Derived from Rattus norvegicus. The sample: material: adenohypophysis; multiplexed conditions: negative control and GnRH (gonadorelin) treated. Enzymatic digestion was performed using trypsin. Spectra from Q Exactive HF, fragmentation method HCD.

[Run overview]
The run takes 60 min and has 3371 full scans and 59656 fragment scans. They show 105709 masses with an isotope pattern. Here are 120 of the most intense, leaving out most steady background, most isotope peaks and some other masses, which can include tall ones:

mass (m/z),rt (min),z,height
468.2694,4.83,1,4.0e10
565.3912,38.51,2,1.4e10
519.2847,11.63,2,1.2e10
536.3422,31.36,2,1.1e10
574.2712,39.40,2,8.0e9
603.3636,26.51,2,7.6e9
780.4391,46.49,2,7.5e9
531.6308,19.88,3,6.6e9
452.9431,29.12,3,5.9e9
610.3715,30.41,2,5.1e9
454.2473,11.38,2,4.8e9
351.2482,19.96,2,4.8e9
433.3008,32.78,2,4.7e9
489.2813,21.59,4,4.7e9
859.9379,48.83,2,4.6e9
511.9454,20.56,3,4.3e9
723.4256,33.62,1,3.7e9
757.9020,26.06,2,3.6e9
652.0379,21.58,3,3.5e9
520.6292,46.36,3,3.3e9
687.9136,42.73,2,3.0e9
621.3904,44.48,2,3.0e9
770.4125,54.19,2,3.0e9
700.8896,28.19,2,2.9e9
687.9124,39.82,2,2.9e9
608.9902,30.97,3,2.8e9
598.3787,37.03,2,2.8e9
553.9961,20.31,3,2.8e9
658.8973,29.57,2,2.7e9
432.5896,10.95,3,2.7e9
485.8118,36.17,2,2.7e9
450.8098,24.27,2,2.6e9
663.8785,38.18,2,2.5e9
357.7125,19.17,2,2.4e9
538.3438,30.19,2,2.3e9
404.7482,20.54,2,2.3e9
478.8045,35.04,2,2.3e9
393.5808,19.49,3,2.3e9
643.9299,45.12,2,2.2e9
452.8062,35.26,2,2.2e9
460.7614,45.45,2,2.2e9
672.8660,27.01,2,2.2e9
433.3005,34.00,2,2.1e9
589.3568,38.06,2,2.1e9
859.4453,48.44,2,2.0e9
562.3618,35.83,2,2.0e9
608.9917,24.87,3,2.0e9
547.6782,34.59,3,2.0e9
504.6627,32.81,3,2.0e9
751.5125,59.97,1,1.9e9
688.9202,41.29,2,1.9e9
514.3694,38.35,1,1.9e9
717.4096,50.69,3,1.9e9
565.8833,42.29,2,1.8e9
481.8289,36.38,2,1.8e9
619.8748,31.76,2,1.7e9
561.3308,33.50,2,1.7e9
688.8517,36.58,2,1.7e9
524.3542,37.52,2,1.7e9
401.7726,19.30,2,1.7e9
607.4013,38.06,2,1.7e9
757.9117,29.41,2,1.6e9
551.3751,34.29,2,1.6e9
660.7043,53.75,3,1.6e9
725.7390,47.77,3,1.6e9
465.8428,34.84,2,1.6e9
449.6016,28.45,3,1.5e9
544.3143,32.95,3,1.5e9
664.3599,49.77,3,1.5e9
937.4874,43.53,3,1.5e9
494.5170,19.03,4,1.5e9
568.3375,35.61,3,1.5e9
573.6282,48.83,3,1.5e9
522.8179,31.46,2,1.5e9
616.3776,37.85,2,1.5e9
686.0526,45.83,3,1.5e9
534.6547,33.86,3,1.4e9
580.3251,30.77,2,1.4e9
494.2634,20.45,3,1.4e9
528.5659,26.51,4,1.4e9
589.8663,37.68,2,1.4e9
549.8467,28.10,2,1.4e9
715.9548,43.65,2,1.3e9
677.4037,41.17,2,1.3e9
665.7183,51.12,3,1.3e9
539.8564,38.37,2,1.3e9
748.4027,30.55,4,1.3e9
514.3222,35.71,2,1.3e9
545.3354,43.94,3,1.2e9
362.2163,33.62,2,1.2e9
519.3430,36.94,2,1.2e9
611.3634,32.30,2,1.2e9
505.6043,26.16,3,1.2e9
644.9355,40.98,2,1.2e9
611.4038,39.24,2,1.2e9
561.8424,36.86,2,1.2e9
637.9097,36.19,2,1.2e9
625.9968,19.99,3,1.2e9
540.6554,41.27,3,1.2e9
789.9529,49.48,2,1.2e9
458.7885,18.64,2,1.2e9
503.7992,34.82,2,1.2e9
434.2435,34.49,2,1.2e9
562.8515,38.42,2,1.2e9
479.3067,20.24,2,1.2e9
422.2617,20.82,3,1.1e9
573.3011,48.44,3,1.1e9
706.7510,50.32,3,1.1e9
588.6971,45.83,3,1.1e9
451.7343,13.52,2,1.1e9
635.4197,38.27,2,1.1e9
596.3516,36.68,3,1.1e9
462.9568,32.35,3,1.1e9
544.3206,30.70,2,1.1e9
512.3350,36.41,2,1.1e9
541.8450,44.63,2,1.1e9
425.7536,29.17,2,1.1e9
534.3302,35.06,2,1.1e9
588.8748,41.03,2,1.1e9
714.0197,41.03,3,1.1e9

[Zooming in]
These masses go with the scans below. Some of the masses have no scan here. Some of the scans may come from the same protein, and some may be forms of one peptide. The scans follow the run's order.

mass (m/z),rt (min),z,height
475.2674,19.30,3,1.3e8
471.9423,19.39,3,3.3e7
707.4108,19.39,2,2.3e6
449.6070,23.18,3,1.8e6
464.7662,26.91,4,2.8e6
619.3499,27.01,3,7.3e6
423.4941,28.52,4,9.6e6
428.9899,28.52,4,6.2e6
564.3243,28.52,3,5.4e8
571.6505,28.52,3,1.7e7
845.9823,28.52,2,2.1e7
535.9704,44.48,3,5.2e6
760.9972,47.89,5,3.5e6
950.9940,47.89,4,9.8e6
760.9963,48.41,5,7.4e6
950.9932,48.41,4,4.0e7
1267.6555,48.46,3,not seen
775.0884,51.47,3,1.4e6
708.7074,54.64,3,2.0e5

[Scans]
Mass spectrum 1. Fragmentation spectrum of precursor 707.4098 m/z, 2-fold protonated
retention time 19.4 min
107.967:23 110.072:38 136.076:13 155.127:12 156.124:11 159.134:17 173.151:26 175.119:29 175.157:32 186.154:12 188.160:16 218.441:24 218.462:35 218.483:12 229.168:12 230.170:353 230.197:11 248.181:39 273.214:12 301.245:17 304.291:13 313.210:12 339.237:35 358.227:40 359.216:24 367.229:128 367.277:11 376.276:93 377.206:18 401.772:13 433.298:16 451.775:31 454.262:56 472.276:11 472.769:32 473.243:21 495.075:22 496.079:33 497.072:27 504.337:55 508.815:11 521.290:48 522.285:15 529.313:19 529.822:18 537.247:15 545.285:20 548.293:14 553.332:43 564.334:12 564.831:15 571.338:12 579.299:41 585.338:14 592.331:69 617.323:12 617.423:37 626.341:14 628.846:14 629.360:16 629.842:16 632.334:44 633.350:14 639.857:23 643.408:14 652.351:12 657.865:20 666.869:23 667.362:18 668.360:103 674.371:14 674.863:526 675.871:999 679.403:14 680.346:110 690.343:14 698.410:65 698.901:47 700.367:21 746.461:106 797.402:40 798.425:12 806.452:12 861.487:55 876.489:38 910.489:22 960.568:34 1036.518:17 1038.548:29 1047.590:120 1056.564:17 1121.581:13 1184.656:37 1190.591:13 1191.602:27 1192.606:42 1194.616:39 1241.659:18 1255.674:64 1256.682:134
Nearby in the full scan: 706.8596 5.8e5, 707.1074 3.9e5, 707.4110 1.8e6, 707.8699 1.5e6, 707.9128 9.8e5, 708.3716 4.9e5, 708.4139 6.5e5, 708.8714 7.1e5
Marked peaks:
* 376.276 = y1
* 504.337 = y2
* 617.423 = y3
* 746.461 = y4
* 861.487 = y5
* 960.568 = y6
* 1047.590 = y7
* 367.229 = b1
* 454.262 = b2
* 553.332 = b3
* 668.360 = b4
* 797.402 = b5
* 910.489 = b6
* 1038.548 = b7
* 472.276 = y6-NH3++
* 339.237 = a1
* 698.410 = p-H2O++
* 698.901 = p-NH3++
* 110.072 = Imm-H
* 230.170 = cleaved tag
Proposed sequence: [+229.1629]-HSVDELQK[+229.1629]
Chance of being right: 99%

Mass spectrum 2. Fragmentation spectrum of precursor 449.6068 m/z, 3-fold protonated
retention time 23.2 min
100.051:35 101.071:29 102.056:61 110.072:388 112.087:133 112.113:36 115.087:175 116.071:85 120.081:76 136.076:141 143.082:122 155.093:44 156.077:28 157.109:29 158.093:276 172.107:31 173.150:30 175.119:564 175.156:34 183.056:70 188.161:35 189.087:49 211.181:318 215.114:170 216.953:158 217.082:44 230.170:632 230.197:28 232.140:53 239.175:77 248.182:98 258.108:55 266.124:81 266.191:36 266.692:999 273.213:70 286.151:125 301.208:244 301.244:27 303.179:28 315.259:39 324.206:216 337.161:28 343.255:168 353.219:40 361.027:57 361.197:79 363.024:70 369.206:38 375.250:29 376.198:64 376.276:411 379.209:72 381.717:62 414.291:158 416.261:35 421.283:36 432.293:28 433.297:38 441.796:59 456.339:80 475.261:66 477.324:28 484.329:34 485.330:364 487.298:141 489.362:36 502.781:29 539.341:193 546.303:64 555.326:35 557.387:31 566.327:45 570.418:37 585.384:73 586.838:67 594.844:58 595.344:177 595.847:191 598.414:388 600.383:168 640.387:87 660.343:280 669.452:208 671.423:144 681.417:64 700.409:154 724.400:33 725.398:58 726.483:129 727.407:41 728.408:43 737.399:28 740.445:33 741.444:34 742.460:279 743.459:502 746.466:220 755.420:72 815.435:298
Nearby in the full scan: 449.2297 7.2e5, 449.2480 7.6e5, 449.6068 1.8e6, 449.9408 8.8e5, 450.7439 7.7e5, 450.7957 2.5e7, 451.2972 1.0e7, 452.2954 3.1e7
Marked peaks:
* 175.119 = y1
* 266.692 = y2++
* 324.206 = y3++
* 381.717 = y4++
* 502.781 = y6++
* 343.255 = b1
* 456.339 = b2
* 585.384 = b3
* 700.409 = b4
* 815.435 = b5
* 157.109 = y1-H2O
* 158.093 = y1-NH3
* 315.259 = a1
* 557.387 = a3
* 102.056 = Imm-E
* 112.087 = Imm-R-NH3
* 230.170 = cleaved tag
Proposed sequence: [+229.1629]-LLEDDK[+229.1629]R
Chance of being right: 99%

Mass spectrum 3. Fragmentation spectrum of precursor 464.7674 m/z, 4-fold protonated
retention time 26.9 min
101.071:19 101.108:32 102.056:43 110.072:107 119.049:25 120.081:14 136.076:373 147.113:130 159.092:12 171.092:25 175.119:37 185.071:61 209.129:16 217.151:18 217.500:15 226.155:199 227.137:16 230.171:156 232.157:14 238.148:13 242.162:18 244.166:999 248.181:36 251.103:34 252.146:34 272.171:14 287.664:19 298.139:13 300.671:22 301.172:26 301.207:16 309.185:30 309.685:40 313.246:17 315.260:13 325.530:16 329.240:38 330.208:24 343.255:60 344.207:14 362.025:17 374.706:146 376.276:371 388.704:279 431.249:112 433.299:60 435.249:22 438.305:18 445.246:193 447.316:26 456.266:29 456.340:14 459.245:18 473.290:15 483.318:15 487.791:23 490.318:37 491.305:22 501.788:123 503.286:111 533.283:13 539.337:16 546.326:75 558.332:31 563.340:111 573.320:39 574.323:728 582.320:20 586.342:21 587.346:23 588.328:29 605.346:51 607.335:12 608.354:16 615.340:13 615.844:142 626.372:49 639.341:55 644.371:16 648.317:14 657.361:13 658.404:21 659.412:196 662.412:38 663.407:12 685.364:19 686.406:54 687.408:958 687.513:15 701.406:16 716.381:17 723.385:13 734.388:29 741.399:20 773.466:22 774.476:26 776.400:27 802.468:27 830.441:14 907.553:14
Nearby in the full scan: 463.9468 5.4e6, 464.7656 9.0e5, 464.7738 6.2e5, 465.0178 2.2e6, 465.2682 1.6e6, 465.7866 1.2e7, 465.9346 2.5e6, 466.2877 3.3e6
Marked peaks:
* 376.276 = y1
* 232.157 = y2++
* 626.372 = y3
* 741.399 = y4
* 582.320 = b3
* 639.341 = b4
* 776.400 = b5
* 388.704 = b5++
* 445.246 = b6++
* 501.788 = b7++
* 558.332 = b8++
* 615.844 = b9++
* 723.385 = y4-H2O
* 607.335 = b9-NH3++
* 110.072 = Imm-H
* 136.076 = Imm-Y
* 230.171 = cleaved tag
Proposed sequence: [+229.1629]-TNHGHILLDYSK[+229.1629]
Chance of being right: 99%

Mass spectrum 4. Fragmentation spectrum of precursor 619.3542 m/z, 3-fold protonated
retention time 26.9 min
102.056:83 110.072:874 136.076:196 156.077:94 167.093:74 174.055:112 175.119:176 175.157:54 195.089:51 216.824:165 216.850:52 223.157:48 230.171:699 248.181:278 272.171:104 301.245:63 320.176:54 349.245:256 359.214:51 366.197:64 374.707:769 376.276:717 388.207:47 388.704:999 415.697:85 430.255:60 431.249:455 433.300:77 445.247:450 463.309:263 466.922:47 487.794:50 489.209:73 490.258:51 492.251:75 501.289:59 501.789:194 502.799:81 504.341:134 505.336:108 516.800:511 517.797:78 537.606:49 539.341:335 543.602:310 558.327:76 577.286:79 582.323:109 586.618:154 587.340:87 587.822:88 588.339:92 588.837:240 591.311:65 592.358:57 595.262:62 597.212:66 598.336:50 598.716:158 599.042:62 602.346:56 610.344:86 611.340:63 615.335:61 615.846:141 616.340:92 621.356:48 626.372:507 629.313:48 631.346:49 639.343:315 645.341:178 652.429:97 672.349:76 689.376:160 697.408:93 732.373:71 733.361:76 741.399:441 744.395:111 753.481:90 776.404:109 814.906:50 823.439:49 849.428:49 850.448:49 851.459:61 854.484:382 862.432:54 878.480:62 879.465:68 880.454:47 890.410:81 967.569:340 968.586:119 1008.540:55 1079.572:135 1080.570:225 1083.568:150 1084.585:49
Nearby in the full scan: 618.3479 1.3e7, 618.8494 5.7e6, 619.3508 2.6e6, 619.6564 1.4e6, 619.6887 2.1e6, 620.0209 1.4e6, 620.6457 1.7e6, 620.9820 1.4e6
Same neutral mass as scan 3, in a different charge state and at about the same time. Recurring here: scan 3's b5++, b6++, b7++, b8++, b9++, y1, y3 and y4.
Marked peaks:
* 376.276 = y1
* 463.309 = y2
* 626.372 = y3
* 741.399 = y4
* 854.484 = y5
* 967.569 = y6
* 582.323 = b3
* 639.343 = b4
* 320.176 = b4++
* 776.404 = b5
* 388.704 = b5++
* 445.247 = b6++
* 501.789 = b7++
* 558.327 = b8++
* 615.846 = b9++
* 732.373 = b11-NH3++
* 110.072 = Imm-H
* 136.076 = Imm-Y
* 230.171 = cleaved tag
Proposed sequence: [+229.1629]-TNHGHILLDYSK[+229.1629]
Chance of being right: 99%

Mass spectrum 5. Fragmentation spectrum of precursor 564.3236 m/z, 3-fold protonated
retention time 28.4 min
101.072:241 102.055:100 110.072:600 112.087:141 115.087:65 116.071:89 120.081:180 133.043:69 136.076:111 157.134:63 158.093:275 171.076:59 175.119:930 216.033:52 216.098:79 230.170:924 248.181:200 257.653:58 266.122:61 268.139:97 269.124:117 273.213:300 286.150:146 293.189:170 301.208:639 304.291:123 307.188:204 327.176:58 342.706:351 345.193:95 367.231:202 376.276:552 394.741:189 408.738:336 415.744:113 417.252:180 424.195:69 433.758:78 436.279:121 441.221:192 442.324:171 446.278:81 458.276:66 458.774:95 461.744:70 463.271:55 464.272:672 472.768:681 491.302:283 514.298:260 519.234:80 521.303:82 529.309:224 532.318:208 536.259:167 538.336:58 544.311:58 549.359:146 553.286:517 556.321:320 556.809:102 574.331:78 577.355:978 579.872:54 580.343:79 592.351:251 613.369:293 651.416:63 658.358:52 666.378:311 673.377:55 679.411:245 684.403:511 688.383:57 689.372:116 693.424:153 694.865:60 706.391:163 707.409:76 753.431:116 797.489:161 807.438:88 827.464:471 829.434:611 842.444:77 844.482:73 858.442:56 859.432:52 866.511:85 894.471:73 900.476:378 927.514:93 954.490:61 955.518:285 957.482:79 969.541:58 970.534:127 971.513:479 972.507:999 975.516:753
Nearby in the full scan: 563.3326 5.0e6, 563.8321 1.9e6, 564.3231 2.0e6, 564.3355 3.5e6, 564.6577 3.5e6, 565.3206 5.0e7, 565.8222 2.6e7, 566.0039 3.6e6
Marked peaks:
* 376.276 = y1
* 491.302 = y2
* 592.351 = y3
* 706.391 = y4
* 807.438 = y5
* 894.471 = y6
* 367.231 = b1
* 514.298 = b2
* 257.653 = b2++
* 613.369 = b3
* 307.188 = b3++
* 684.403 = b4
* 342.706 = b4++
* 797.489 = b5
* 574.331 = y3-H2O
* 688.383 = y4-H2O
* 689.372 = y4-NH3
* 345.193 = y4-NH3++
* 866.511 = b6-H2O
* 433.758 = b6-H2O++
* 110.072 = Imm-H
* 120.081 = Imm-F
* 230.170 = cleaved tag
Proposed sequence: [+229.1629]-HFVALSTNTDK[+229.1629]
Chance of being right: 99%

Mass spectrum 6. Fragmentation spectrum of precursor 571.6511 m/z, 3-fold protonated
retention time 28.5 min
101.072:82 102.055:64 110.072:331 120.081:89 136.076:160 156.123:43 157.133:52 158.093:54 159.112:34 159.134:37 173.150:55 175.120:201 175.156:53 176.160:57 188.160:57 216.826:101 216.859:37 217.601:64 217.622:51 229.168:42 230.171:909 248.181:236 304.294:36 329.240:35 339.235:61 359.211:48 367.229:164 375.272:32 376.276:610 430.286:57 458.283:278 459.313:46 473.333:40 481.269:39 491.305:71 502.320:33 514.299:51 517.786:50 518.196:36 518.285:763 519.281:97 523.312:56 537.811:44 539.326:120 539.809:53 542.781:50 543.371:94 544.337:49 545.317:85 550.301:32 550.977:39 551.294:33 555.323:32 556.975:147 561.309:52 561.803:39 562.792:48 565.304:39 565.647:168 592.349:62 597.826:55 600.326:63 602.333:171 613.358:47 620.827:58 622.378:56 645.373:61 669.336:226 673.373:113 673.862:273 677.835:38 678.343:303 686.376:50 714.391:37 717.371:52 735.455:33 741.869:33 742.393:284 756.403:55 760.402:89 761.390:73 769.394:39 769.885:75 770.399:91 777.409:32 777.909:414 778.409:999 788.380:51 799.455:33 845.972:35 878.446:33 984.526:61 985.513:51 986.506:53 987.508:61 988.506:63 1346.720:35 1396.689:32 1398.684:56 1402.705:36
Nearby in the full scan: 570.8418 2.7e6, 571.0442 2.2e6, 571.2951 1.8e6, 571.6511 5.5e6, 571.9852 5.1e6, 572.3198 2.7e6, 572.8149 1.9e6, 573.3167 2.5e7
Marked peaks: none
Proposed sequence: not identified

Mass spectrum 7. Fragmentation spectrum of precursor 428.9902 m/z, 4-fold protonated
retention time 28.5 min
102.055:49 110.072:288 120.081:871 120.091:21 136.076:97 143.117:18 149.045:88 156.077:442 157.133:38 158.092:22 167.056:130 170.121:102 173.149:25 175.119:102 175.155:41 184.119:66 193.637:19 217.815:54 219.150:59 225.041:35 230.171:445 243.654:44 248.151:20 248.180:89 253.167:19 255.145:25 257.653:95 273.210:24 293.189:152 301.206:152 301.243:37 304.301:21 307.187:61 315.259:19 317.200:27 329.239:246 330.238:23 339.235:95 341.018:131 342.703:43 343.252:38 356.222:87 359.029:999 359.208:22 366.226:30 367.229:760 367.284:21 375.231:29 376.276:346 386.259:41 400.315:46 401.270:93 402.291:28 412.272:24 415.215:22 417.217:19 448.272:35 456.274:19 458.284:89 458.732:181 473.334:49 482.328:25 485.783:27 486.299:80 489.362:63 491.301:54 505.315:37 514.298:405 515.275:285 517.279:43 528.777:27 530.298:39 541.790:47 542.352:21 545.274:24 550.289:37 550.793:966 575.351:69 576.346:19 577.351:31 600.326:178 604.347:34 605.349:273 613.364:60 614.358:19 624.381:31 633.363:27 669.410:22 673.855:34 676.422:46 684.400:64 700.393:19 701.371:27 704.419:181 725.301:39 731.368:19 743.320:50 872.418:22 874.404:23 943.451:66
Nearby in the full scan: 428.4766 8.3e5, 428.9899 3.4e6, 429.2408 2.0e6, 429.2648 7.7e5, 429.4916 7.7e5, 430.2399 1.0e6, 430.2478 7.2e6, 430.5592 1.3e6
Compared with scan 5, the neutral mass is about 21.98 Da heavier. Shared peaks include that scan's b1, b2, b2++, b3, b3++, b4, b4++ and y1.
Marked peaks:
* 376.276 = y1
* 415.215 = y5++
* 458.732 = y6++
* 515.275 = y7++
* 550.793 = y8++
* 600.326 = y9++
* 673.855 = y10++
* 367.229 = b1
* 184.119 = b1++
* 514.298 = b2
* 257.653 = b2++
* 613.364 = b3
* 307.187 = b3++
* 684.400 = b4
* 342.703 = b4++
* 541.790 = b8-NH3++
* 339.235 = a1
* 486.299 = a2
* 110.072 = Imm-H
* 120.081 = Imm-F
* 230.171 = cleaved tag
Proposed sequence: [+229.1629]-HFVALSTNTDK[+229.1629] with a sodium ion in place of a proton (+21.982 Da) (unlocalised)
Chance of being right: 90%

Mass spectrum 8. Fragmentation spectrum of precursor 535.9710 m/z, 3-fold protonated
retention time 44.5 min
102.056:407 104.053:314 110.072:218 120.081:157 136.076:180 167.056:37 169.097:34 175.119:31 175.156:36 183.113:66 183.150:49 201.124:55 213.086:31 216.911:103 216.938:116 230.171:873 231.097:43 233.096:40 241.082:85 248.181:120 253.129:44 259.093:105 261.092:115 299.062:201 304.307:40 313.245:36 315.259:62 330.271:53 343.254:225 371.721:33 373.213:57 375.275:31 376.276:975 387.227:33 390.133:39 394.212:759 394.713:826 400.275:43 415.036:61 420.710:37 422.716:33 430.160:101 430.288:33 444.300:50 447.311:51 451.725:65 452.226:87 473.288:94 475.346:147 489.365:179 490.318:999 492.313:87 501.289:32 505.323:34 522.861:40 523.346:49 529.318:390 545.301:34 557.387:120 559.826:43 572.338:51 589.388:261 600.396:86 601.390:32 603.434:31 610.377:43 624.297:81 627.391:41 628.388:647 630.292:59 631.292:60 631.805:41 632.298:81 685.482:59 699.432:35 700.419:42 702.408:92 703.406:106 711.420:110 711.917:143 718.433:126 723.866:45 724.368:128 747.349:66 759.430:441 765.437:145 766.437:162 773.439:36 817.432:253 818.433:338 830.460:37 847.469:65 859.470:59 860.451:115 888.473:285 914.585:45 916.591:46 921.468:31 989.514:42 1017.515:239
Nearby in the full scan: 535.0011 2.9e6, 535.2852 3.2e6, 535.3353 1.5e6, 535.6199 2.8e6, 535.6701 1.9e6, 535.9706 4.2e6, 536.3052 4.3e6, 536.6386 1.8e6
Marked peaks:
* 376.276 = y1
* 490.318 = y2
* 589.388 = y3
* 718.433 = y4
* 847.469 = y5
* 343.254 = b1
* 400.275 = b2
* 529.318 = b3
* 628.388 = b4
* 759.430 = b5
* 888.473 = b6
* 1017.515 = b7
* 473.288 = y2-NH3
* 700.419 = y4-H2O
* 610.377 = b4-H2O
* 315.259 = a1
* 600.396 = a4
* 989.514 = a7
* 390.133 = MEE internal
* 102.056 = Imm-E
* 104.053 = Imm-M
* 230.171 = cleaved tag
Proposed sequence: [+229.1629]-LGEVMEEVNK[+229.1629]
Chance of being right: 99%

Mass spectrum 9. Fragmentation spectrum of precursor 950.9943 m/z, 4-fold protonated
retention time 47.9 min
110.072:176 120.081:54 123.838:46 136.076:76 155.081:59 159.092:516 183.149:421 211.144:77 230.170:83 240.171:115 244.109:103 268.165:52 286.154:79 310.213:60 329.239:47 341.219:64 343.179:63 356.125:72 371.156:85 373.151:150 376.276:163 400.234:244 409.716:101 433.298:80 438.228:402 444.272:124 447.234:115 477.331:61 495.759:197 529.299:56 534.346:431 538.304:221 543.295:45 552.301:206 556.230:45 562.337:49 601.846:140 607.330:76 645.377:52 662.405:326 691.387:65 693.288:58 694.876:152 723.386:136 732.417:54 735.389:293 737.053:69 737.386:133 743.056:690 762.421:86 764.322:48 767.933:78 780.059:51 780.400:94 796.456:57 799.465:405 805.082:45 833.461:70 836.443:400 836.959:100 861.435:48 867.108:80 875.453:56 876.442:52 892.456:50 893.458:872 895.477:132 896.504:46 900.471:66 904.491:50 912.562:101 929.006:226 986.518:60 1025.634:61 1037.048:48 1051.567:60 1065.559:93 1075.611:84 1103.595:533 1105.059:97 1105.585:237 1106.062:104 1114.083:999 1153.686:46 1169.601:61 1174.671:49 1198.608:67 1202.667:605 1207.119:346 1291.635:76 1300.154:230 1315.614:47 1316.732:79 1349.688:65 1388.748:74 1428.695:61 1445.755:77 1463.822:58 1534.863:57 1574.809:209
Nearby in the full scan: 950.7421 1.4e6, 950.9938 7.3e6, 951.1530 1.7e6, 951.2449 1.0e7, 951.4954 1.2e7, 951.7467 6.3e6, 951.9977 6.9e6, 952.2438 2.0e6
Marked peaks:
* 376.276 = y1
* 477.331 = y2
* 534.346 = y3
* 662.405 = y4
* 799.465 = y5
* 400.234 = y5++
* 1025.634 = y7
* 1153.686 = y8
* 1463.822 = y10
* 732.417 = y10++
* 1534.863 = y11
* 767.933 = y11++
* 929.006 = y14++
* 986.518 = y15++
* 1037.048 = y16++
* 1065.559 = y17++
* 1114.083 = y18++
* 743.056 = y18+++
* 1207.119 = y20++
* 805.082 = y20+++
* 1300.154 = y21++
* 867.108 = y21+++
* 1349.688 = y22++
* 329.239 = b1
* 444.272 = b2
* 607.330 = b3
* 735.389 = b4
* 836.443 = b5
* 893.458 = b6
* 1103.595 = b8
* 1202.667 = b9
* 1388.748 = b10
* 1445.755 = b11
* 1574.809 = b12
* 645.377 = y4-NH3
* 1169.601 = y19-H2O++
* 1198.608 = y20-NH3++
* 1291.635 = y21-NH3++
* 875.453 = b6-H2O
* 876.442 = b6-NH3
* 1174.671 = a9
* 155.081 = GP internal
* 183.149 = PI-CO internal
* 211.144 = PI internal
* 244.109 = WG internal
* 268.165 = GPI internal
* 286.154 = VW internal
* 310.213 = PIV internal
* 343.179 = VWG internal
* 371.156 = PGTN[+0.9840] internal
* 373.151 = WGE internal
* 110.072 = Imm-H
* 120.081 = Imm-F
* 136.076 = Imm-Y
* 159.092 = Imm-W
* 230.170 = cleaved tag
Proposed sequence: [+229.1629]-VDYQTGPIVWGEPGTN[+0.9840]GQHAFYQLIHQGTK[+229.1629]
Chance of being right: 98%

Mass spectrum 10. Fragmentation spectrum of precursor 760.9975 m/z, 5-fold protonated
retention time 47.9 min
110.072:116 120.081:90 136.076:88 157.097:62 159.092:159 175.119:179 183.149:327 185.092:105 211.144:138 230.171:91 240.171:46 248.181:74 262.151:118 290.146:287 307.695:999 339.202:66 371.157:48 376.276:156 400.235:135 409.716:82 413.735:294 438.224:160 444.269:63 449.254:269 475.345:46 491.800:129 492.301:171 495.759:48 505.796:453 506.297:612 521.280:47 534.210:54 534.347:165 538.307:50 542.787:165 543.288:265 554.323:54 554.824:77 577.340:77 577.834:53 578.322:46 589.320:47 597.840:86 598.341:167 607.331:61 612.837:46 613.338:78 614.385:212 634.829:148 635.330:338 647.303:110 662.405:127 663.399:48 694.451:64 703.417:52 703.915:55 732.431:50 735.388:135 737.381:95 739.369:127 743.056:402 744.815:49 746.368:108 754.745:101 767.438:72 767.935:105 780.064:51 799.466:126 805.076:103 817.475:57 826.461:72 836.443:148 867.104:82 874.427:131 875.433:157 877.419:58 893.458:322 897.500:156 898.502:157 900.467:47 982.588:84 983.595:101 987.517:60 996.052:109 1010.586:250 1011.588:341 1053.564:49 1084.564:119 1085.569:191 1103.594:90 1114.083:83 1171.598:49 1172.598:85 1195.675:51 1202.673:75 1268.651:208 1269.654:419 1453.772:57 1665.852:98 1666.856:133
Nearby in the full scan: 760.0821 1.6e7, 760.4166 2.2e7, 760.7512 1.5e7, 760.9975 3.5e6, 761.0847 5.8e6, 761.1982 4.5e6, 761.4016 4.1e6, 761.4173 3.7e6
The same neutral mass as scan 9, in a different charge state and at about the same time. Shared peaks include that scan's y4, y5, y5++, y11++, y18++, y18+++, y20+++ and y21+++.
Marked peaks:
* 376.276 = y1
* 534.347 = y3
* 662.405 = y4
* 799.466 = y5
* 400.235 = y5++
* 767.935 = y11++
* 1114.083 = y18++
* 743.056 = y18+++
* 805.076 = y20+++
* 867.104 = y21+++
* 444.269 = b2
* 607.331 = b3
* 735.388 = b4
* 836.443 = b5
* 893.458 = b6
* 1103.594 = b8
* 1202.673 = b9
* 589.320 = b3-H2O
* 371.157 = PGTN[+0.9840] internal
* 110.072 = Imm-H
* 120.081 = Imm-F
* 136.076 = Imm-Y
* 159.092 = Imm-W
* 230.171 = cleaved tag
Proposed sequence: [+229.1629]-VDYQTGPIVWGEPGTN[+0.9840]GQHAFYQLIHQGTK[+229.1629]
Chance of being right: 80%

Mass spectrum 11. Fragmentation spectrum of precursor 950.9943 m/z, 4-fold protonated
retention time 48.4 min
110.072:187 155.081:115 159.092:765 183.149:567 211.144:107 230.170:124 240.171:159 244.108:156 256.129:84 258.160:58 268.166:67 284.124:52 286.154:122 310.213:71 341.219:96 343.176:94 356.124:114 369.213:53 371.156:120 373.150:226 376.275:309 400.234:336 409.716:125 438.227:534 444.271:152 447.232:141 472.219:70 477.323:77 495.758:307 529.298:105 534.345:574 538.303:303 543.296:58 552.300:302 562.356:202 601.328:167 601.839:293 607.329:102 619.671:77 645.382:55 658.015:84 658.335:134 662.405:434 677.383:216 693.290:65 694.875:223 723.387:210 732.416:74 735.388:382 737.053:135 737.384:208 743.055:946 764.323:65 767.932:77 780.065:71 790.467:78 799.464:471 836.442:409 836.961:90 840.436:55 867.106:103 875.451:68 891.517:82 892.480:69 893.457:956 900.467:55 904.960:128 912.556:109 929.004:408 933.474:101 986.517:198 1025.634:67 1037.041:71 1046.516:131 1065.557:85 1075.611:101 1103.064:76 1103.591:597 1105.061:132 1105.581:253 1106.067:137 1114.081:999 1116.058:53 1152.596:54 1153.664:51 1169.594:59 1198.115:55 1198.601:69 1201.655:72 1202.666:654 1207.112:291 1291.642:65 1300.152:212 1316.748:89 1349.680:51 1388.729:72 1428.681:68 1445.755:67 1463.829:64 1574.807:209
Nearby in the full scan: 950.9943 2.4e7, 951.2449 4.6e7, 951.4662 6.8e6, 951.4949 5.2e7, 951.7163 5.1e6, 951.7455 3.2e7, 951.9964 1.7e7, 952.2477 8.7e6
The same precursor as scan 9. Shared peaks include that scan's y16++, y17++, y18++, y18+++, y20++, y21++, y21+++ and y22++.
Marked peaks:
* 376.275 = y1
* 477.323 = y2
* 534.345 = y3
* 662.405 = y4
* 799.464 = y5
* 400.234 = y5++
* 912.556 = y6
* 1025.634 = y7
* 1316.748 = y9
* 1463.829 = y10
* 732.416 = y10++
* 767.932 = y11++
* 929.004 = y14++
* 619.671 = y14+++
* 986.517 = y15++
* 658.015 = y15+++
* 1037.041 = y16++
* 1065.557 = y17++
* 1114.081 = y18++
* 743.055 = y18+++
* 1207.112 = y20++
* 1300.152 = y21++
* 867.106 = y21+++
* 1349.680 = y22++
* 444.271 = b2
* 607.329 = b3
* 735.388 = b4
* 836.442 = b5
* 893.457 = b6
* 1103.591 = b8
* 1202.666 = b9
* 1388.729 = b10
* 1445.755 = b11
* 1574.807 = b12
* 645.382 = y4-NH3
* 1105.061 = y18-H2O++
* 1169.594 = y19-H2O++
* 1198.115 = y20-H2O++
* 1198.601 = y20-NH3++
* 1291.642 = y21-NH3++
* 875.451 = b6-H2O
* 155.081 = GP internal
* 183.149 = PI-CO internal
* 211.144 = PI internal
* 244.108 = WG internal
* 256.129 = TGP internal
* 258.160 = VW-CO internal
* 268.166 = GPI internal
* 284.124 = GEP internal
* 286.154 = VW internal
* 310.213 = PIV internal
* 343.176 = VWG internal
* 369.213 = TGPI internal
* 371.156 = PGTN[+0.9840] internal
* 373.150 = WGE internal
* 472.219 = VWGE internal
* 110.072 = Imm-H
* 159.092 = Imm-W
* 230.170 = cleaved tag
Proposed sequence: [+229.1629]-VDYQTGPIVWGEPGTN[+0.9840]GQHAFYQLIHQGTK[+229.1629]
Chance of being right: 98%

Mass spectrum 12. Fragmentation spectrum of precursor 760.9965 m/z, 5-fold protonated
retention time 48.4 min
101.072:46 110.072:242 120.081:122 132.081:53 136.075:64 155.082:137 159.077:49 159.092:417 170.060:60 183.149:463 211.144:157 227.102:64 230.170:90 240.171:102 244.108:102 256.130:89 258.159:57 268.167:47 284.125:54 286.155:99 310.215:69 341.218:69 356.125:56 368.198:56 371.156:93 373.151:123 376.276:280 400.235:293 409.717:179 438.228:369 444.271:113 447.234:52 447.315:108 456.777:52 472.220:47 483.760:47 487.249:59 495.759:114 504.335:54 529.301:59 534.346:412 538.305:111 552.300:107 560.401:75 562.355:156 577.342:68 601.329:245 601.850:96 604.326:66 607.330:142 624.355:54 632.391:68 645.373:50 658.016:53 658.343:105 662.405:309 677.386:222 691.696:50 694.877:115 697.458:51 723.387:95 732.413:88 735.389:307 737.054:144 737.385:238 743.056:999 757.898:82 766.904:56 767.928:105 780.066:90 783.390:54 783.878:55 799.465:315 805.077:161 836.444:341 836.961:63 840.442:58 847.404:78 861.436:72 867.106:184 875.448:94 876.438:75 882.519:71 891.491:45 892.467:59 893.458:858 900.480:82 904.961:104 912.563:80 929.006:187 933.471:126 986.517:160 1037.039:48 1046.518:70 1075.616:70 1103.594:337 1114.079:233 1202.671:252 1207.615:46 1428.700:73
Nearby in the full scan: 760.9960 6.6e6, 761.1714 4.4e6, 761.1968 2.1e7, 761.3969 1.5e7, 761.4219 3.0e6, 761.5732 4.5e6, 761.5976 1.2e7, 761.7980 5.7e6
The same neutral mass as scan 9, at another charge. The peaks in common include that scan's y11++, y14++, y15++, y16++, y18++, y18+++, y20+++ and y21+++.
Marked peaks:
* 376.276 = y1
* 534.346 = y3
* 662.405 = y4
* 799.465 = y5
* 400.235 = y5++
* 456.777 = y6++
* 732.413 = y10++
* 767.928 = y11++
* 929.006 = y14++
* 986.517 = y15++
* 658.016 = y15+++
* 1037.039 = y16++
* 691.696 = y16+++
* 1114.079 = y18++
* 743.056 = y18+++
* 805.077 = y20+++
* 867.106 = y21+++
* 444.271 = b2
* 607.330 = b3
* 735.389 = b4
* 836.444 = b5
* 893.458 = b6
* 1103.594 = b8
* 1202.671 = b9
* 645.373 = y4-NH3
* 891.491 = y13-H2O++
* 875.448 = b6-H2O
* 876.438 = b6-NH3
* 155.082 = GP internal
* 159.077 = TG internal
* 183.149 = PI-CO internal
* 211.144 = PI internal
* 227.102 = EP internal
* 244.108 = WG internal
* 256.130 = TGP internal
* 258.159 = VW-CO internal
* 268.167 = GPI internal
* 284.125 = GEP internal
* 286.155 = VW internal
* 310.215 = PIV internal
* 371.156 = PGTN[+0.9840] internal
* 373.151 = WGE internal
* 472.220 = VWGE internal
* 101.072 = Imm-Q
* 110.072 = Imm-H
* 120.081 = Imm-F
* 136.075 = Imm-Y
* 159.092 = Imm-W
* 230.170 = cleaved tag
Proposed sequence: [+229.1629]-VDYQTGPIVWGEPGTN[+0.9840]GQHAFYQLIHQGTK[+229.1629]
Chance of being right: 98%

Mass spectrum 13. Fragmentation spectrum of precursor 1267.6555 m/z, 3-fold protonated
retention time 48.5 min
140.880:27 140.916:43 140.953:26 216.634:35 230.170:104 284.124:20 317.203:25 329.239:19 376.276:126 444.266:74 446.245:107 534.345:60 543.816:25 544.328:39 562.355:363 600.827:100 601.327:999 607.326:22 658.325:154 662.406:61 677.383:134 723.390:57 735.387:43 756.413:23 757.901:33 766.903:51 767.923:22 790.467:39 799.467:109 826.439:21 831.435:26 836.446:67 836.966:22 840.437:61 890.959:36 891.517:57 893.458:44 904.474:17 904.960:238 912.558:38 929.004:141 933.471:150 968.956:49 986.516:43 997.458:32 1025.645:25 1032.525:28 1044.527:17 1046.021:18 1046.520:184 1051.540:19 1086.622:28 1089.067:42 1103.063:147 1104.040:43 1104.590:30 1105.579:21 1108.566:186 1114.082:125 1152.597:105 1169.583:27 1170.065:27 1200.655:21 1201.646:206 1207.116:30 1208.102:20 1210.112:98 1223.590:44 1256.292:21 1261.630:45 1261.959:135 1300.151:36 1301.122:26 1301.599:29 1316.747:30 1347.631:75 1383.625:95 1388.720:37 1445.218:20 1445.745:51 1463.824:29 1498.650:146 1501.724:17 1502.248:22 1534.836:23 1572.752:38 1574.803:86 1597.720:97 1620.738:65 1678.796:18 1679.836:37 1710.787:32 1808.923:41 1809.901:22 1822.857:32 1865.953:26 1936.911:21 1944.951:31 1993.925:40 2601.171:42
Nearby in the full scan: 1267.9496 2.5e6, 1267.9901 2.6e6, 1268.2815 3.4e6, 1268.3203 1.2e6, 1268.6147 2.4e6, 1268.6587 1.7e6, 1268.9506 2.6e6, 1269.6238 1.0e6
The same neutral mass as scan 12, at another charge and at about the same time. The peaks in common include scan 12's y1, y3, y4, y5, y11++, y14++, y15++ and y18++.
Marked peaks:
* 376.276 = y1
* 534.345 = y3
* 662.406 = y4
* 799.467 = y5
* 912.558 = y6
* 1025.645 = y7
* 1316.747 = y9
* 1463.824 = y10
* 1534.836 = y11
* 767.923 = y11++
* 929.004 = y14++
* 986.516 = y15++
* 1114.082 = y18++
* 1207.116 = y20++
* 1300.151 = y21++
* 329.239 = b1
* 444.266 = b2
* 607.326 = b3
* 735.387 = b4
* 836.446 = b5
* 893.458 = b6
* 1388.720 = b10
* 1445.745 = b11
* 1574.803 = b12
* 1944.951 = b16
* 1169.583 = b20++
* 1445.218 = b24++
* 1501.724 = b25++
* 1105.579 = y18-NH3++
* 1170.065 = y19-NH3++
* 1261.630 = p-H2O+++
* 1261.959 = p-NH3+++
* 284.124 = GEP internal
* 230.170 = cleaved tag
Proposed sequence: [+229.1629]-VDYQTGPIVWGEPGTN[+0.9840]GQHAFYQLIHQGTK[+229.1629]
Chance of being right: 98%

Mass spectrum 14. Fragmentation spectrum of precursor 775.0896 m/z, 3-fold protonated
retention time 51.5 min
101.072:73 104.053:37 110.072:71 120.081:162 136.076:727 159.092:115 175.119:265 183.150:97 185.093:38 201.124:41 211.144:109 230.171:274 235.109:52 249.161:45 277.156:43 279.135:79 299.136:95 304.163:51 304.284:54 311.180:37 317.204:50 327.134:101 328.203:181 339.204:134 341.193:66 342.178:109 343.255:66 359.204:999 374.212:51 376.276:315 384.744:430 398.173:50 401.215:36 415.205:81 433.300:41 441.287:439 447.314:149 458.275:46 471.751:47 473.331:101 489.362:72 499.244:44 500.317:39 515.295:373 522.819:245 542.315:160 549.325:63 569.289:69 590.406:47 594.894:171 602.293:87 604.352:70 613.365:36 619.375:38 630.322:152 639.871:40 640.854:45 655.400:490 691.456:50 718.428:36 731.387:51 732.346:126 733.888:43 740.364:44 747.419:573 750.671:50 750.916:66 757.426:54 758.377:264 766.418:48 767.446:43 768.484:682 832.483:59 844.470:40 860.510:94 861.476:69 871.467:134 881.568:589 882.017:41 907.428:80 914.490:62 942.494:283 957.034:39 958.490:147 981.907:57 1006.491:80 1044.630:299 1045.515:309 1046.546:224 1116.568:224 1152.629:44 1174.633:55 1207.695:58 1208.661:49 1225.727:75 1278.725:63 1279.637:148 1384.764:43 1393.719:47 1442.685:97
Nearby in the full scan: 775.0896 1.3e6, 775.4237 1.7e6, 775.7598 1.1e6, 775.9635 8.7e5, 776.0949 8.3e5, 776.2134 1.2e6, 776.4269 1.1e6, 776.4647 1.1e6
Marked peaks:
* 175.119 = y1
* 359.204 = y3
* 458.275 = y4
* 515.295 = y5
* 630.322 = y6
* 758.377 = y7
* 871.467 = y8
* 958.490 = y9
* 1116.568 = y11
* 1279.637 = y12
* 1442.685 = y13
* 317.204 = b1
* 542.315 = b3
* 655.400 = b4
* 768.484 = b5
* 881.568 = b6
* 1044.630 = b7
* 1207.695 = b8
* 1278.725 = b9
* 341.193 = y3-H2O
* 342.178 = y3-NH3
* 740.364 = y7-H2O
* 185.093 = PS internal
* 201.124 = SL internal
* 235.109 = YA internal
* 249.161 = IY-CO internal
* 277.156 = IY internal
* 327.134 = YY internal
* 339.204 = PQL internal
* 398.173 = YYA internal
* 101.072 = Imm-Q
* 136.076 = Imm-Y
* 230.171 = cleaved tag
Proposed sequence: [+229.1629]-SPQLLIYYASSLQDGVPSR
Chance of being right: 99%

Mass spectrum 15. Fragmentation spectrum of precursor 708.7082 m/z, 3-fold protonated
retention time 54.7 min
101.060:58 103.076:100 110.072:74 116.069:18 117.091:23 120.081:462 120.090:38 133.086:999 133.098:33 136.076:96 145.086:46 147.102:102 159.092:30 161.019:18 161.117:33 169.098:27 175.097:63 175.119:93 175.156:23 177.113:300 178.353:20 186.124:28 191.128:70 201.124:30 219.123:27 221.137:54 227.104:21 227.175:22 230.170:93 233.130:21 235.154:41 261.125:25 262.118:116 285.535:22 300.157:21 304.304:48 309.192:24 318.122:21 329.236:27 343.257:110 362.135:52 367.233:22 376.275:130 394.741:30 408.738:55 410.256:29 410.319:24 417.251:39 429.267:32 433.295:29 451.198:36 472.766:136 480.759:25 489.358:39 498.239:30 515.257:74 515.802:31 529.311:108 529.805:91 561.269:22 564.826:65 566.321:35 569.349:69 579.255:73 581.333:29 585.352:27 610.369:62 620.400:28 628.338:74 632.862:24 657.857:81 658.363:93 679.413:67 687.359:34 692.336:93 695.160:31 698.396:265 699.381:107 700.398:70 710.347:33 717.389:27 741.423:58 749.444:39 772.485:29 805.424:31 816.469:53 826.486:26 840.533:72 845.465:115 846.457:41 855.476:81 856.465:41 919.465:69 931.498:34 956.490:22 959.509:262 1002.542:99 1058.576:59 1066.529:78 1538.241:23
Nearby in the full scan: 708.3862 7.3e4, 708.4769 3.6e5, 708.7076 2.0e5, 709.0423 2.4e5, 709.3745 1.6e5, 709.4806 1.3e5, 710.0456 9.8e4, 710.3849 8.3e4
Marked peaks:
* 175.119 = y1
* 451.198 = y3
* 579.255 = y4
* 692.336 = y5
* 805.424 = y6
* 919.465 = y7
* 1066.529 = y8
* 343.257 = b1
* 569.349 = b3
* 698.396 = b4
* 845.465 = b5
* 959.509 = b6
* 1058.576 = b7
* 515.257 = y4-CH4SO
* 628.338 = y5-CH4SO
* 741.423 = y6-CH4SO
* 1002.542 = y8-CH4SO
* 120.081 = Imm-F
* 230.170 = cleaved tag
Proposed sequence: [+229.1629]-IPEEFNVFNLIQEM[+15.9949]R
Chance of being right: 99%

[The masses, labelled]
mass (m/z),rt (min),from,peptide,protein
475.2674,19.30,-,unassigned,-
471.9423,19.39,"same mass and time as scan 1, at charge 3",[+229.1629]-HSVDELQK[+229.1629],Shtn1
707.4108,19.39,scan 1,[+229.1629]-HSVDELQK[+229.1629],Shtn1
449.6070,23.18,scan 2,[+229.1629]-LLEDDK[+229.1629]R,Shtn1 (or a close relative)
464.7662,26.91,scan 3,[+229.1629]-TNHGHILLDYSK[+229.1629],Gpi
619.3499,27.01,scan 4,[+229.1629]-TNHGHILLDYSK[+229.1629],Gpi
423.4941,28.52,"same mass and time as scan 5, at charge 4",[+229.1629]-HFVALSTNTDK[+229.1629],Gpi
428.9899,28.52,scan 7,[+229.1629]-HFVALSTNTDK[+229.1629] with a sodium ion in place of a proton (+21.982 Da) (unlocalised),Gpi
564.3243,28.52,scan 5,[+229.1629]-HFVALSTNTDK[+229.1629],Gpi
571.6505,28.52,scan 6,unassigned,-
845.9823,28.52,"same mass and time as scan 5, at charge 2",[+229.1629]-HFVALSTNTDK[+229.1629],Gpi
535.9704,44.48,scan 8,[+229.1629]-LGEVMEEVNK[+229.1629],Shtn1
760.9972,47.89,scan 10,[+229.1629]-VDYQTGPIVWGEPGTN[+0.9840]GQHAFYQLIHQGTK[+229.1629] (uncertain),"Gpi, if the peptide is right"
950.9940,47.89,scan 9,[+229.1629]-VDYQTGPIVWGEPGTN[+0.9840]GQHAFYQLIHQGTK[+229.1629],Gpi
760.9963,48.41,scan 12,[+229.1629]-VDYQTGPIVWGEPGTN[+0.9840]GQHAFYQLIHQGTK[+229.1629],Gpi
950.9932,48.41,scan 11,[+229.1629]-VDYQTGPIVWGEPGTN[+0.9840]GQHAFYQLIHQGTK[+229.1629],Gpi
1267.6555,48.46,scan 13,[+229.1629]-VDYQTGPIVWGEPGTN[+0.9840]GQHAFYQLIHQGTK[+229.1629],Gpi
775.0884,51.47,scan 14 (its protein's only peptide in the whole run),[+229.1629]-SPQLLIYYASSLQDGVPSR,RCG53372 (A6KN00) (rests on one peptide)
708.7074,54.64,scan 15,[+229.1629]-IPEEFNVFNLIQEM[+15.9949]R,Ptpn12

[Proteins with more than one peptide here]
- Scans 1, 2 and 8: 3 peptides of Shootin-1 (Shtn1, A0MZ67). These scans cover residues 172-181, 312-318 and 336-343 of its 633 residues. 1 of the peptides could also come from a close relative.
- Scans 3, 4, 5, 7, 9, 11, 12 and 13: 3 peptides of Glucose-6-phosphate isomerase (Gpi, Q6P6V0). These scans cover residues 46-57, 242-252 and 371-400 of its 558 residues. Scan 10 may belong here too.